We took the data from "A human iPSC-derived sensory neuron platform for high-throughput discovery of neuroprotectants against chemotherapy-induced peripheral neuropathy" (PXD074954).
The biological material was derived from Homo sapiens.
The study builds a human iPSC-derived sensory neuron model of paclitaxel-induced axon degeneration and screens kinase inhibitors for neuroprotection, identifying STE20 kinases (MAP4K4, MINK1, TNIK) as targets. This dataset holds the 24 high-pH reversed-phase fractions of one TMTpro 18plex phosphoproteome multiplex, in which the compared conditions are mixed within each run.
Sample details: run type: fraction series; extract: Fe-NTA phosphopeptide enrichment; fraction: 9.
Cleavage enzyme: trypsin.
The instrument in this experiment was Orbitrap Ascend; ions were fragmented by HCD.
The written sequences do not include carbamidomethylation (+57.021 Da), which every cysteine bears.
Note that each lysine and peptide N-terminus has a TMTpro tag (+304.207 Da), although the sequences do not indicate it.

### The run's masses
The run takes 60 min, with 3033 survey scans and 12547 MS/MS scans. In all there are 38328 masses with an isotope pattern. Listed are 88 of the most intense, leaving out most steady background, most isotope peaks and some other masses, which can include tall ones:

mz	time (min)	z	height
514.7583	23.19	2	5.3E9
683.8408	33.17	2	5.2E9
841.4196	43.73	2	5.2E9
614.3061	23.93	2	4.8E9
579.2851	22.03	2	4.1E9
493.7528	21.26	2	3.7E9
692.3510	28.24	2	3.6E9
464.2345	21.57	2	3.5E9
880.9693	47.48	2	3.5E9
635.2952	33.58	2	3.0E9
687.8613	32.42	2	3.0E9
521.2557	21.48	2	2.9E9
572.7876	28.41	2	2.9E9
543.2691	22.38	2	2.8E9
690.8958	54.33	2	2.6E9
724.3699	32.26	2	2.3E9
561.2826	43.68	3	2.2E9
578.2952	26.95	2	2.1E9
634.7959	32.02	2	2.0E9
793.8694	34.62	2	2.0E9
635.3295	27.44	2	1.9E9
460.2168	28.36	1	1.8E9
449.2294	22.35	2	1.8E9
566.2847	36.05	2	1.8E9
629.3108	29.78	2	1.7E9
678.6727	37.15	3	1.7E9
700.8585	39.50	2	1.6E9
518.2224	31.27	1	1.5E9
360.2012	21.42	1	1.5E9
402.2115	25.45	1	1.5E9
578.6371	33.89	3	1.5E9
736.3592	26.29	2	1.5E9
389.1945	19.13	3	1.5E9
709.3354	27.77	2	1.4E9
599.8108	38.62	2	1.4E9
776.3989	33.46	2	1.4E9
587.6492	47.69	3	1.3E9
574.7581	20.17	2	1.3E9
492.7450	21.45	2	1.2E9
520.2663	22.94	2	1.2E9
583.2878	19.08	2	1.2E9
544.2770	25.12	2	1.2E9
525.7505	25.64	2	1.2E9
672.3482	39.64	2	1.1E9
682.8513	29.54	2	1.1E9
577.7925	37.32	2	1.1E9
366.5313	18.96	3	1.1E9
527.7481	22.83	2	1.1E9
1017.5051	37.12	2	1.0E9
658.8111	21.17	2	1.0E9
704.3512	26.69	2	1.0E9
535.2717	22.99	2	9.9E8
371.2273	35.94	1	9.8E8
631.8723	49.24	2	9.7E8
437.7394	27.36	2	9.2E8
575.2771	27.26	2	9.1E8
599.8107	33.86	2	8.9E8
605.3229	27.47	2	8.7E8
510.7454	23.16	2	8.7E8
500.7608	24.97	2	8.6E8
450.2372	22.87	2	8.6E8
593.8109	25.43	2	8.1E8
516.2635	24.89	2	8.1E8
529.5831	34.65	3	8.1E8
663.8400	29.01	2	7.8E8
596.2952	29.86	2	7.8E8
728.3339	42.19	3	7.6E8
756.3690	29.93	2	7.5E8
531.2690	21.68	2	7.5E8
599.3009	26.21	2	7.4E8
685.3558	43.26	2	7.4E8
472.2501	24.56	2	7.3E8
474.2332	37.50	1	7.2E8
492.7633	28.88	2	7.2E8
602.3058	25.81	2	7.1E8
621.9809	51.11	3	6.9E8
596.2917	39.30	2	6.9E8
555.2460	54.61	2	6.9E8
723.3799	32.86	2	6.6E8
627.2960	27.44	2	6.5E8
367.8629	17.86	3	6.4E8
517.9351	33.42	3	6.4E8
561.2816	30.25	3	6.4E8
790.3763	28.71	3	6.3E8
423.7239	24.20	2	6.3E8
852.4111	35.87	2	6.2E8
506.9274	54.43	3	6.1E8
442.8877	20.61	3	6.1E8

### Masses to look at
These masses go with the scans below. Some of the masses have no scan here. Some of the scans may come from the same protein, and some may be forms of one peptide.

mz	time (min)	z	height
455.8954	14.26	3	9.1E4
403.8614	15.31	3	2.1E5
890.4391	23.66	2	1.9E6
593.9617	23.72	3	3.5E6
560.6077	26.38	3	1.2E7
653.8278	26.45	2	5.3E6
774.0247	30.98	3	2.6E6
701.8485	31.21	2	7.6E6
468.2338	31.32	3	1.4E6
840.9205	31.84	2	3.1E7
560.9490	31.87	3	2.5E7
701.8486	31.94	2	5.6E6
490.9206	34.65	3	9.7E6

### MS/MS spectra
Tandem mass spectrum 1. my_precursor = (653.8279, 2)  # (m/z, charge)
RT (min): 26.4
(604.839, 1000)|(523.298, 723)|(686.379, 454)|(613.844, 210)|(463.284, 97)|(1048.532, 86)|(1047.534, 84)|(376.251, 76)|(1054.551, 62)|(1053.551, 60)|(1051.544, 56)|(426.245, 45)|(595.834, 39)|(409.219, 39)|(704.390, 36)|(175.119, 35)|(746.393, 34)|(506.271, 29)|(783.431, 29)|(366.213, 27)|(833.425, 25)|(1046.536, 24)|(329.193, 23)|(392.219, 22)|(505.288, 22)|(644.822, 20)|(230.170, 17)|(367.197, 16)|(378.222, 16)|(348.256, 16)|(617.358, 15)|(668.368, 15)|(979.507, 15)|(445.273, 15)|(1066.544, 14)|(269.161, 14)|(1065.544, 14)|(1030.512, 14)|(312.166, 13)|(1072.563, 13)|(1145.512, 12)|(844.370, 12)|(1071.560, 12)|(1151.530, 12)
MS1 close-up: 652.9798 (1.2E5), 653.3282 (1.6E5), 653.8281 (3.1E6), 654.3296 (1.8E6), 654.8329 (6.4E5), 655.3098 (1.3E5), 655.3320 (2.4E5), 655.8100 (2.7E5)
Interpreted peaks:
ion	m/z
y1 +R	175.119
y3 +PG	329.193
y4 +P	426.245
y5 +P	523.298
y8 +PGS(ph)	844.370
b1 +A	376.251
b2 +S	463.284
b4 +PG	617.358
y3-17	312.166
y4-17	409.219
y5-17	506.271
y8-98	746.393
y9-98	833.425
b2-18	445.273
b5-98	686.379
b6-98	783.431
a1	348.256
precursor-98^2	604.839
precursor-18^2	644.822
Best match: ASPGS(ph)PPPGR
Conf.: 0.99
Protein: Serine/threonine-protein kinase 32C (STK32C, Q86UX6)

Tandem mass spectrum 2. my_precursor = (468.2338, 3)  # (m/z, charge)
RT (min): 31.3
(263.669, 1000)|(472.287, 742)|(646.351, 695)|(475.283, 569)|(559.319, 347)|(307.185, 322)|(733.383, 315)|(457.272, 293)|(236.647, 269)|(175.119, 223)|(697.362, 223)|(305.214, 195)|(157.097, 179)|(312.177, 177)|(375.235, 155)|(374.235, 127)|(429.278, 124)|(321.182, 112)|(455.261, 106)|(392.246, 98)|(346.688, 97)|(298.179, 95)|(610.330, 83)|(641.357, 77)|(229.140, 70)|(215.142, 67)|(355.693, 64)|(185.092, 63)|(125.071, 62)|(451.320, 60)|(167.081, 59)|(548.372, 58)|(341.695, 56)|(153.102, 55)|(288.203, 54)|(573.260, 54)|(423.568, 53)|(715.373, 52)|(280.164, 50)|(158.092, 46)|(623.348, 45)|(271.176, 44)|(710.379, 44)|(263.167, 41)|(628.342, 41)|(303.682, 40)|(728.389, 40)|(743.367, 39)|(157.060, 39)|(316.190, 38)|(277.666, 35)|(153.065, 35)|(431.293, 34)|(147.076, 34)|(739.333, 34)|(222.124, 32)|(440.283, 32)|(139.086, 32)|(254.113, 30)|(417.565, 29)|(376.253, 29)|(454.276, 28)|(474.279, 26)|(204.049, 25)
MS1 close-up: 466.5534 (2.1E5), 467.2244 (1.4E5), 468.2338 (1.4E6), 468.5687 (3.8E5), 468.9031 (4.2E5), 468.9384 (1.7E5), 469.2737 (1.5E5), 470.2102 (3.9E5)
Interpreted peaks:
ion	m/z
y1 +R	175.119
y2 +L	288.203
y3 +S	375.235
y4 +P	472.287
y4^2	236.647
y5 +S	559.319
y5^2	280.164
y6 +S	646.351
y7 +S	733.383
b1 +S	392.246
b2 +T(ph)	573.260
y1-17	158.092
y2-17	271.176
y4-18	454.276
y4-17	455.261
y6-18	628.342
y7-18	715.373
b2-98	475.283
b4-18	739.333
internal PS-28	157.097
internal PS-18	167.081
internal PS	185.092
tag ion	305.214
Best match: ST(ph)PSSSPSLR
Conf.: 0.90
Other possibilities: S(ph)TPSSSPSLR 0.05
The fragments leave the site open.
Protein: Protein Aster-A (GRAMD1A, Q96CP6)

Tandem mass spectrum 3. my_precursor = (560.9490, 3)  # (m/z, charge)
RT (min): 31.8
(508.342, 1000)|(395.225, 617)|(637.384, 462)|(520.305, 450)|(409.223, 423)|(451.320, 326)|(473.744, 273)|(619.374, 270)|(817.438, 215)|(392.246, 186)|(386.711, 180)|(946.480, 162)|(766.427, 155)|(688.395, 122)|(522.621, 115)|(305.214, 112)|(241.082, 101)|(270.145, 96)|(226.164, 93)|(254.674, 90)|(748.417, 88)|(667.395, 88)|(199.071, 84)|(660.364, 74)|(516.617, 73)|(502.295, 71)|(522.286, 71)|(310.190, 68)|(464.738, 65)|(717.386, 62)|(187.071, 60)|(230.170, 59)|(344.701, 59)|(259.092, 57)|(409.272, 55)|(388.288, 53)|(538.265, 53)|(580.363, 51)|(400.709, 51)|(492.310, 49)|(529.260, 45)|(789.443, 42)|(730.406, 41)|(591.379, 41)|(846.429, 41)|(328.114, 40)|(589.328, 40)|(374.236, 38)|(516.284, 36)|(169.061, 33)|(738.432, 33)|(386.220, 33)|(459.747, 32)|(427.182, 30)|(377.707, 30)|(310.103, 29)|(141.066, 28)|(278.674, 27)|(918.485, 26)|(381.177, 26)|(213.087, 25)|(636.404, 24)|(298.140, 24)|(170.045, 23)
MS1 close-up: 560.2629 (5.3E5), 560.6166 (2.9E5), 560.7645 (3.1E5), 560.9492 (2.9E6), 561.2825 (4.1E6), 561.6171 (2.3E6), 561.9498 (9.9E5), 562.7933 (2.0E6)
Interpreted peaks:
ion	m/z
y1 +K	451.320
y1^2	226.164
y2 +G	508.342
y2^2	254.674
y3 +E	637.384
y4 +E	766.427
b1 +S	392.246
b2 +Q	520.305
b3 +V	619.374
y3-18^2	310.190
y4-18	748.417
b2-18	502.295
b4-98	688.395
b5-98	817.438
b6-98	946.480
a2	492.310
a3	591.379
internal EG-18	169.061
internal EG	187.071
internal EE-18	241.082
internal EE	259.092
tag ion	305.214
Best match: SQVS(ph)EEEGK
Conf.: 0.99
Protein: Protein 4.1 (EPB41, P11171)

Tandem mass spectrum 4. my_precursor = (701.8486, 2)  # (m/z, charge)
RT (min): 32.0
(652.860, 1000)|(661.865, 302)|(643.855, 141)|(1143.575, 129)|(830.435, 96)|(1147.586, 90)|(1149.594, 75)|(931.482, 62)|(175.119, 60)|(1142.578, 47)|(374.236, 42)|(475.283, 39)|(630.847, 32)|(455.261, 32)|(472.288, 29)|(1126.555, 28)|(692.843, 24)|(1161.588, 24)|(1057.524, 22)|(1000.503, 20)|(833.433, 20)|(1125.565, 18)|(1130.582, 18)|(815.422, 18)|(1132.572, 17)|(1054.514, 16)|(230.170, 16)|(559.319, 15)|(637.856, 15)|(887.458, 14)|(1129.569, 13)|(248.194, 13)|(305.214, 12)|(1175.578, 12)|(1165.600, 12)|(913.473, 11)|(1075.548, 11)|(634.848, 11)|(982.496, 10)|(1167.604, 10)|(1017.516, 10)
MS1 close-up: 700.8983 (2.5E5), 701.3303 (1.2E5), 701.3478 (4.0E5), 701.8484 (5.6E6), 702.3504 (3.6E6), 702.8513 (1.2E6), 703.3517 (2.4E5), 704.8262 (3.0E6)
Same neutral mass as scan 2, in a different charge state. A modification may sit on another residue here, which would move the fragments between the two sites. Shared peaks include scan 2's y1, y4 and y5.
Interpreted peaks:
ion	m/z
y1 +R	175.119
y4 +PSL	472.288
y5 +S	559.319
y8 +PSS	830.435
y9 +T	931.482
y4-17	455.261
y9-18	913.473
b2-98	475.283
b6-98	833.433
b8-98	1017.516
precursor-98^2	652.860
precursor-18^2	692.843
tag ion	305.214
Best match: S(ph)TPSSSPSLR
Conf.: 0.98
Protein: Protein Aster-A (GRAMD1A, Q96CP6)

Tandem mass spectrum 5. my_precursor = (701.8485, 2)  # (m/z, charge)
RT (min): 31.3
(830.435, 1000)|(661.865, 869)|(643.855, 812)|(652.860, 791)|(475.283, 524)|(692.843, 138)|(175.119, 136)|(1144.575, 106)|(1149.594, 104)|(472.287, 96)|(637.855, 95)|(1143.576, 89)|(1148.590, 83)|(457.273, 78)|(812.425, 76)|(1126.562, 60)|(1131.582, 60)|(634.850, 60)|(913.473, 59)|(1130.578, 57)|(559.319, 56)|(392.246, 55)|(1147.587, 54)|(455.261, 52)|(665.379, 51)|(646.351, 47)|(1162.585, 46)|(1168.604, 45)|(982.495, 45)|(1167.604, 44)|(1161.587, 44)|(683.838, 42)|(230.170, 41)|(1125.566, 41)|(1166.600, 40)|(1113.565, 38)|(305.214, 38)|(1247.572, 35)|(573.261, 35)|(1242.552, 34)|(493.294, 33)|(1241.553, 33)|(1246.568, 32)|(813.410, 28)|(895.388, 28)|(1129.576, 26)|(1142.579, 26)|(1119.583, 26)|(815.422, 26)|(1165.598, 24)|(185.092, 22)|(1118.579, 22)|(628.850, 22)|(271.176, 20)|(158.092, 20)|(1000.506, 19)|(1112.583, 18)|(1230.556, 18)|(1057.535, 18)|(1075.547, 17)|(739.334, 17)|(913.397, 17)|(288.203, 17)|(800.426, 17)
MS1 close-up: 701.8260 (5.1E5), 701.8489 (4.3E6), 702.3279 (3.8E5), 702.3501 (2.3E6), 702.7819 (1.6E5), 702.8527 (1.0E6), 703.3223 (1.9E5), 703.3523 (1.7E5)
Same precursor as scan 4. A modification may sit on another residue here, which would move the fragments between the two sites. Recurring here: scan 4's y1, y4, y5 and y8.
Interpreted peaks:
ion	m/z
y1 +R	175.119
y2 +L	288.203
y4 +PS	472.287
y5 +S	559.319
y6 +S	646.351
y8 +PS	830.435
b1 +S	392.246
b2 +T(ph)	573.261
y1-17	158.092
y2-17	271.176
y4-17	455.261
y8-18	812.425
y8-17	813.410
y9-98	913.473
b2-98	475.283
b4-18	739.334
b6-18	913.397
precursor-98^2	652.860
precursor-18^2	692.843
internal PS	185.092
tag ion	305.214
Best match: ST(ph)PSSSPSLR
Conf.: 0.99
Protein: Protein Aster-A (GRAMD1A, Q96CP6)

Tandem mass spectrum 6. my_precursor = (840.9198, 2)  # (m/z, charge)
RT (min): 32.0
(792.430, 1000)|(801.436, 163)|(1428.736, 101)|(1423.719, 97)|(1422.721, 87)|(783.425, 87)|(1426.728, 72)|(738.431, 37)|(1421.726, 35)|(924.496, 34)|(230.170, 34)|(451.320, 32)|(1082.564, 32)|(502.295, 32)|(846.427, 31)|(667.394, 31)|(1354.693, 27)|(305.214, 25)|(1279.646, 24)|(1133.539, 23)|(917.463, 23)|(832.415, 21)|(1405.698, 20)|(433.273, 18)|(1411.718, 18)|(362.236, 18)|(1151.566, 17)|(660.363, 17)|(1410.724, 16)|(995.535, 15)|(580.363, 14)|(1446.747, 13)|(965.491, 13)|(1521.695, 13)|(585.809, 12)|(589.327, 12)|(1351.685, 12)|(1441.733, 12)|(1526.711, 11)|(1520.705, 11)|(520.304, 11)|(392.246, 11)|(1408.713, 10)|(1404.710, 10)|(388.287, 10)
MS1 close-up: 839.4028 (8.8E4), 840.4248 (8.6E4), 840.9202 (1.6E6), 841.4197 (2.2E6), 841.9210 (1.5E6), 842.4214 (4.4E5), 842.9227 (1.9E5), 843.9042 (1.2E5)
Same neutral mass as scan 3, at another charge and at about the same time. Recurring here: scan 3's b1, b2 and y1.
Interpreted peaks:
ion	m/z
y1 +K	451.320
b1 +S	392.246
b2 +Q	520.304
b2-18	502.295
precursor-17^2	832.415
tag ion	305.214
Best match: SQVS(ph)EEEGK
Conf.: 0.55
Other possibilities: GT(ph)GVNSNSEK 0.10
More than one sequence is compatible with the scan.
Protein: Protein 4.1 (EPB41, P11171), if the peptide is right

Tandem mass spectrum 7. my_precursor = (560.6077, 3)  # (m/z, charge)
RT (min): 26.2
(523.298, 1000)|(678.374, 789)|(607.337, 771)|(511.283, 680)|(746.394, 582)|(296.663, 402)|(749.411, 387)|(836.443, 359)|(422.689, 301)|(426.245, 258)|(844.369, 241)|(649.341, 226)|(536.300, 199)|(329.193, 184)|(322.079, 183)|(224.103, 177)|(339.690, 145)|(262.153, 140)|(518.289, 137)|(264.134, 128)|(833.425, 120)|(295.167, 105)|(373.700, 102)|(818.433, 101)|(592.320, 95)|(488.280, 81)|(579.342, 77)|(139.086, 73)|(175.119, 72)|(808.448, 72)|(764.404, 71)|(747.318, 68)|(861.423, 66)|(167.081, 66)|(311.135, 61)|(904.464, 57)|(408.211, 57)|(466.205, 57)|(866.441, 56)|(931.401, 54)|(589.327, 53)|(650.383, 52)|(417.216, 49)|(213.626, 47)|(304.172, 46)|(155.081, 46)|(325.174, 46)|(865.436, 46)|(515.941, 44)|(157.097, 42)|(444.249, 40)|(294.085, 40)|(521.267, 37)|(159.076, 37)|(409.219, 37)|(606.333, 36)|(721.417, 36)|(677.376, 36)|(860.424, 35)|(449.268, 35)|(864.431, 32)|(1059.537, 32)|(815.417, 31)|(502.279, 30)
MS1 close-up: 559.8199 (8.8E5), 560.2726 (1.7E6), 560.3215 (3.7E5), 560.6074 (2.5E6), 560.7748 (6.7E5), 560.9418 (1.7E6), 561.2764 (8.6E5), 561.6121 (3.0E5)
Compared with scan 1, the neutral mass is about 373.16 Da heavier. The peaks in common include scan 1's y1, y3, y4, y5 and y8. Shifted by that mass: that scan's b1 to 749.411 (b6 here), b2 to 836.443 (b7 here).
Interpreted peaks:
ion	m/z
y1 +R	175.119
y3 +PG	329.193
y4 +P	426.245
y4^2	213.626
y5 +P	523.298
y5^2	262.153
y7 +GS(ph)	747.318
y8 +P	844.369
y8^2	422.689
y9 +S	931.401
y9^2	466.205
b2 +GS	449.268
b3 +S	536.300
b4 +A	607.337
b5 +A	678.374
b6 +A	749.411
b7 +S	836.443
y4-17	409.219
y6-98	592.320
y6-98^2	296.663
y7-98	649.341
y7-98^2	325.174
y8-98	746.394
y8-98^2	373.700
y9-98	833.425
y9-98^2	417.216
y10-98	904.464
b3-18	518.289
b4-18	589.327
b7-18	818.433
b10-98	1059.537
a4	579.342
a5	650.383
a6	721.417
a7	808.448
internal PG	155.081
internal SA	159.076
internal PGS(ph)	322.079
Best match: GSSAAASPGS(ph)PPPGR
Conf.: 0.99
Protein: Serine/threonine-protein kinase 32C (STK32C, Q86UX6)

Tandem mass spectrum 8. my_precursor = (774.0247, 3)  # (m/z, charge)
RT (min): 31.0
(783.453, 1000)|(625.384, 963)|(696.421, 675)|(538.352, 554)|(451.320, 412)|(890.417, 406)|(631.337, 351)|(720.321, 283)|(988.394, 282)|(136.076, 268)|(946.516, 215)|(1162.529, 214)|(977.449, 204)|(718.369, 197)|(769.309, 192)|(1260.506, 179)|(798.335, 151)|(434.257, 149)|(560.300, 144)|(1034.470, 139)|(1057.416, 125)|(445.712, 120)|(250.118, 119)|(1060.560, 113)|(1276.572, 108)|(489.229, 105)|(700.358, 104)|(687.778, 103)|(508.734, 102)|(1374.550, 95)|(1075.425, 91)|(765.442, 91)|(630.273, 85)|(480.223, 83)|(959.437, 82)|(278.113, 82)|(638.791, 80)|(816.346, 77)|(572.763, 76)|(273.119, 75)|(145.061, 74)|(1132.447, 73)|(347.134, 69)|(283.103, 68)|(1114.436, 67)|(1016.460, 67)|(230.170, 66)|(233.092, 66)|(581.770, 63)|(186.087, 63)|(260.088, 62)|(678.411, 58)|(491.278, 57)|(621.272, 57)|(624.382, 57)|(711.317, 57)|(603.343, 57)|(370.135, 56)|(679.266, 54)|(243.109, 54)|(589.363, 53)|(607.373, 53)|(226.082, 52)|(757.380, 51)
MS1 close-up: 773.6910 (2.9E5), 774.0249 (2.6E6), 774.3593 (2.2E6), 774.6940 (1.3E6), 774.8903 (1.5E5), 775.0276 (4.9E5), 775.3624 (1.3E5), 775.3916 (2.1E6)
Interpreted peaks:
ion	m/z
y1 +K	451.320
y2 +S	538.352
y3 +S	625.384
y4 +A	696.421
y5 +S	783.453
y6 +Y	946.516
y7 +N	1060.560
b1 +E	434.257
b2 +G	491.278
b5 +S(ph)AS	816.346
b7 +GD	988.394
b8 +S	1075.425
b9 +G	1132.447
b10 +Q	1260.506
b11 +N	1374.550
y3-18	607.373
y4-18	678.411
y5-18	765.442
b3-98	560.300
b4-98	631.337
b5-98	718.369
b5-18	798.335
b7-98	890.417
b8-98	977.449
b8-18	1057.416
b9-98	1034.470
b9-18	1114.436
b10-98	1162.529
b11-98	1276.572
internal SG	145.061
internal GQ	186.087
internal QN	243.109
internal NY-28	250.118
internal SGD	260.088
internal SGQ	273.119
internal NY	278.113
imm Y	136.076
Best match: EGS(ph)ASGDSGQNYSASSK
Conf.: 0.98
Protein: Intraflagellar transport protein 88 homolog (IFT88, Q13099)

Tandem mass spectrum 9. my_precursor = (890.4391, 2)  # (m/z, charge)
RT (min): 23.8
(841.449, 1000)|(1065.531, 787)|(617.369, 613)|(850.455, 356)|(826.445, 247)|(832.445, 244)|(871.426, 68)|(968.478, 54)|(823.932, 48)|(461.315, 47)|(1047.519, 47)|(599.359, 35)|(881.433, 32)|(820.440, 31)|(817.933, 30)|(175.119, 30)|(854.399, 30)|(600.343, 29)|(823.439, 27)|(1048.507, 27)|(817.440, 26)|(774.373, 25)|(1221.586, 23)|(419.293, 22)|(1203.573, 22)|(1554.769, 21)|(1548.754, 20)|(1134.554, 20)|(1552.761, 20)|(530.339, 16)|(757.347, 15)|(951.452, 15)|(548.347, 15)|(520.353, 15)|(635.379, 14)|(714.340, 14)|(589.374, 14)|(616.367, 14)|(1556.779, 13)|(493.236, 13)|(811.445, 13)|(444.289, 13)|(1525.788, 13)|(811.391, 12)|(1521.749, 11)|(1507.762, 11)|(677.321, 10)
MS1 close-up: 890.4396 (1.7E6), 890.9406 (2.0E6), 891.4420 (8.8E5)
Interpreted peaks:
ion	m/z
y1 +R	175.119
y5	493.236
y7 +PS	677.321
y8 +P	774.373
y9 +P	871.426
y10 +P	968.478
y11 +P	1065.531
b1 +R	461.315
b2 +S	548.347
y8-17	757.347
y9-17	854.399
y10-17	951.452
y11-18	1047.519
y11-17	1048.507
y12-98	1134.554
y13-98	1221.586
b2-18	530.339
b3-98	617.369
a2	520.353
precursor-98^2	841.449
precursor-18^2	881.433
Best match: RSS(ph)PPPPPSGSSSR
Conf.: 0.99
Protein: Zinc finger protein 318 (ZNF318, Q5VUA4)

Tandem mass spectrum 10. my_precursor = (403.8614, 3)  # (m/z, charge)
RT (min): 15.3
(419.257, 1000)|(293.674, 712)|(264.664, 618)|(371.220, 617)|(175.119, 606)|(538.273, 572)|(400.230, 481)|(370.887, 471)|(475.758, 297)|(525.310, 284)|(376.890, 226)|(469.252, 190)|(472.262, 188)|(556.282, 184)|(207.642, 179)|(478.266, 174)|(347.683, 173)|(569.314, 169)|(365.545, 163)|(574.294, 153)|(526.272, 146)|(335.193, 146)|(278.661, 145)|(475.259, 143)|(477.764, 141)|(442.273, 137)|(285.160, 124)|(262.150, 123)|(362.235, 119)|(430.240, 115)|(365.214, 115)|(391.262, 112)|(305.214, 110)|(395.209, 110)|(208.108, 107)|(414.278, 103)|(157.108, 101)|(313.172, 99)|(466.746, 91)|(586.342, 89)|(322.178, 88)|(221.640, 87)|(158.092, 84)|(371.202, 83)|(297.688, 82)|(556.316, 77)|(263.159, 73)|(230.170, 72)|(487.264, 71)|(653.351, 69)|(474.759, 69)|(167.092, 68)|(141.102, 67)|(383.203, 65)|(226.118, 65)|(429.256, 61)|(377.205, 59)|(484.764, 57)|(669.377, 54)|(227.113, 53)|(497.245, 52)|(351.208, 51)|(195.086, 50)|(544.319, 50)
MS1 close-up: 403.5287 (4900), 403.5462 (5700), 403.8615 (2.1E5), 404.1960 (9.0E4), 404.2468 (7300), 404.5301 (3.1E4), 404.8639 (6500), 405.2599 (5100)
Interpreted peaks:
ion	m/z
y1 +R	175.119
y3 +PQ	400.230
b1 +G	362.235
b2 +G	419.257
b3 +H	556.316
b3^2	278.661
b4^2 +S	322.178
y1-18	157.108
y1-17	158.092
y3-17	383.203
y4-98	469.252
y5-98	556.282
b4-18^2	313.172
a2	391.262
precursor-98^3	371.202
tag ion	305.214
Best match: GGHSS(ph)PQR
Conf.: 0.85
Other possibilities: GGHS(ph)SPQR 0.15
The fragments leave the site open.
Protein: Neurabin-1 (PPP1R9A, Q9ULJ8)

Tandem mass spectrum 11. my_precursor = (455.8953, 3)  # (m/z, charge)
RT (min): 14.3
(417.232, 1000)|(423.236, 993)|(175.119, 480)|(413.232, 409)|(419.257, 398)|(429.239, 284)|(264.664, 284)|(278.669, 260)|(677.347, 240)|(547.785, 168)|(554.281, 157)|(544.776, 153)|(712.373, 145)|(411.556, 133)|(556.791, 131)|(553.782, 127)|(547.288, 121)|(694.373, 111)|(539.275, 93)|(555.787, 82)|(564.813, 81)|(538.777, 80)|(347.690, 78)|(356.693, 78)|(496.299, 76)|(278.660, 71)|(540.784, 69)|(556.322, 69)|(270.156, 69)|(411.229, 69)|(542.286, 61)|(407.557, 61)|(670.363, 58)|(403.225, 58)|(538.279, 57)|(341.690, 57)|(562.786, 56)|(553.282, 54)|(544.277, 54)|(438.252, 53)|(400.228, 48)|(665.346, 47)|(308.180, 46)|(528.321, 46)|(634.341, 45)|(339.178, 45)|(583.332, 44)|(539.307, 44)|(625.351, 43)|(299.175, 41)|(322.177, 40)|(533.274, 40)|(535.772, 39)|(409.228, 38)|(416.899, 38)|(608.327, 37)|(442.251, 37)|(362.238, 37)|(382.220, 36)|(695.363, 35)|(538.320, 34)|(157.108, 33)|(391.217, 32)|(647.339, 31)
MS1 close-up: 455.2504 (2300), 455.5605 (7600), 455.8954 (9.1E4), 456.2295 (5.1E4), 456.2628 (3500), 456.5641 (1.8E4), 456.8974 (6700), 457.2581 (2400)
Relative to scan 10, this peptide measures about 156.10 Da heavier. Shared peaks include that scan's b1, b2, b3^2, b4^2 and y1.
Interpreted peaks:
ion	m/z
y1 +R	175.119
y4^2 +PQR	278.669
b1 +G	362.238
b2 +G	419.257
b3^2 +H	278.660
b4^2 +S	322.177
y1-18	157.108
y3-17	442.251
y4-18	538.320
y4-17	539.307
y4-17^2	270.156
y5-98	625.351
b5-98	712.373
a3	528.321
precursor-98^3	423.236
internal PQR	382.220
Best match: GGHSS(ph)PQRR
Conf.: 0.95
Protein: Neurabin-1 (PPP1R9A, Q9ULJ8)

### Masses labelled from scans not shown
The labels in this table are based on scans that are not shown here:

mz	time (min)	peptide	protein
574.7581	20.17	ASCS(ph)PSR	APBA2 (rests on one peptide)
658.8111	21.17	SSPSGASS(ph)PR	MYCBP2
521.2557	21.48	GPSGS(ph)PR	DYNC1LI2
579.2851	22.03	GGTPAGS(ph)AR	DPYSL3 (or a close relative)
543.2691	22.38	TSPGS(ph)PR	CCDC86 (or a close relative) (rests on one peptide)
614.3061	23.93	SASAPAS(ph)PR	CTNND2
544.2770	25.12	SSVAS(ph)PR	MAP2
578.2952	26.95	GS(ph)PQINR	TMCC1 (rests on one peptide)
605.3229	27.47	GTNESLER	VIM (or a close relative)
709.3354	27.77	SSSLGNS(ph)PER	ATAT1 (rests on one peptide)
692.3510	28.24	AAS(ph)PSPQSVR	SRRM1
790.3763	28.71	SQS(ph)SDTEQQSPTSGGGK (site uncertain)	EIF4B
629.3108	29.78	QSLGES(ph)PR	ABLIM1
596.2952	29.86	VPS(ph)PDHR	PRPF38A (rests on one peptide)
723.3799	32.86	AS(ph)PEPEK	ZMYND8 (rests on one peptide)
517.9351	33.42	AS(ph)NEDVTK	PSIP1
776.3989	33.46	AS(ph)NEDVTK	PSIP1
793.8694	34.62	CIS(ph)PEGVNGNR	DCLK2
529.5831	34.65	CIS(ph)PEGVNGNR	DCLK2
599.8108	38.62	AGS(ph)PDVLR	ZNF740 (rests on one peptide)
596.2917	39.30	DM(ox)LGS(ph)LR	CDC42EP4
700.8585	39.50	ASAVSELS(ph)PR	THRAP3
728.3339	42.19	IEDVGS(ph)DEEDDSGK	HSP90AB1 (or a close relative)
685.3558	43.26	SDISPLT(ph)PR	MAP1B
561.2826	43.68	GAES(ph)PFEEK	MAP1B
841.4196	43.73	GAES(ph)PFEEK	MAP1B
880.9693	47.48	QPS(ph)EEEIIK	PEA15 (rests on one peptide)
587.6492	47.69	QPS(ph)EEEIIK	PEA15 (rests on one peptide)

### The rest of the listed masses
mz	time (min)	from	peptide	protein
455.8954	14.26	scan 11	GGHSS(ph)PQRR	PPP1R9A
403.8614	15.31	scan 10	GGHSS(ph)PQR (site uncertain)	PPP1R9A
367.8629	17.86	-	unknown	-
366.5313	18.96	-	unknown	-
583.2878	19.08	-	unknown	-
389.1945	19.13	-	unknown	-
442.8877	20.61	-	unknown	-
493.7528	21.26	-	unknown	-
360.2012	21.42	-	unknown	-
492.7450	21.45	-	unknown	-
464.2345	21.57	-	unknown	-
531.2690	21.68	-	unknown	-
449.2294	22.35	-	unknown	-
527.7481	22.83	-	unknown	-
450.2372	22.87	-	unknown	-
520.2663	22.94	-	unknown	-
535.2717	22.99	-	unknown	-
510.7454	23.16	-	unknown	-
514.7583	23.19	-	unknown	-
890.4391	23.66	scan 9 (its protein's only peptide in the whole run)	RSS(ph)PPPPPSGSSSR	ZNF318 (rests on one peptide)
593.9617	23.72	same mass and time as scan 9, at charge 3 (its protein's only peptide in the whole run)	RSS(ph)PPPPPSGSSSR	ZNF318 (rests on one peptide)
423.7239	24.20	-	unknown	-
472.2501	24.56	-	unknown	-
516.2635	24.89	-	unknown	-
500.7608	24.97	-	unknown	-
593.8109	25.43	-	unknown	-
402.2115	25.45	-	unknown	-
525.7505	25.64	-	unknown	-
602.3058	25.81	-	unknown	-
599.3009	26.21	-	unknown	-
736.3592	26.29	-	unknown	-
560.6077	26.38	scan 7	GSSAAASPGS(ph)PPPGR	STK32C
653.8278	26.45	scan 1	ASPGS(ph)PPPGR	STK32C
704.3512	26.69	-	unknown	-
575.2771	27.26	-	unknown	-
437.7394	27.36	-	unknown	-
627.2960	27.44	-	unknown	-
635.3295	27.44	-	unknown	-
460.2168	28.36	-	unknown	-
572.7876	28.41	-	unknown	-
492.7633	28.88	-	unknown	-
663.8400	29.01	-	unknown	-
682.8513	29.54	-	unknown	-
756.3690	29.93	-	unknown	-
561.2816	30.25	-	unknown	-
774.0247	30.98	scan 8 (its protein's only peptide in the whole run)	EGS(ph)ASGDSGQNYSASSK	IFT88 (rests on one peptide)
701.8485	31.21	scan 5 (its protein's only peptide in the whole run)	ST(ph)PSSSPSLR	GRAMD1A (rests on one peptide)
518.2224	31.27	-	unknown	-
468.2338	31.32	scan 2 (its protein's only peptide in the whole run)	ST(ph)PSSSPSLR (site uncertain)	GRAMD1A (rests on one peptide)
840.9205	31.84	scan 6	SQVS(ph)EEEGK (uncertain)	EPB41, if the peptide is right
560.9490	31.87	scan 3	SQVS(ph)EEEGK	EPB41
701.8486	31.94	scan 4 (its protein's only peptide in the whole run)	S(ph)TPSSSPSLR	GRAMD1A (rests on one peptide)
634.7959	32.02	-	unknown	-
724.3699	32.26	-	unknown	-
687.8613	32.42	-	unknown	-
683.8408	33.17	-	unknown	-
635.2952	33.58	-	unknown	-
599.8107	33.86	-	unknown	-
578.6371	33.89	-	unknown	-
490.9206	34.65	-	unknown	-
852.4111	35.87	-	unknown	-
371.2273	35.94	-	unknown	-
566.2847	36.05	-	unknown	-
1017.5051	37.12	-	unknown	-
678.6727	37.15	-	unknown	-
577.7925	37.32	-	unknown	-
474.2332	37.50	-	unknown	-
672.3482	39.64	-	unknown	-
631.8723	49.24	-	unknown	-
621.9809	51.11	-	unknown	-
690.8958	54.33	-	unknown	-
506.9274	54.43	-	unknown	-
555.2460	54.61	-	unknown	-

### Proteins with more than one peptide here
- Scans 1 and 7: 2 peptides of Serine/threonine-protein kinase 32C (STK32C, Q86UX6). These scans cover residues 9-23 of its 486 residues.
- Scans 10 and 11: 2 peptides of Neurabin-1 (PPP1R9A, Q9ULJ8). These scans cover residues 91-99 of its 1098 residues.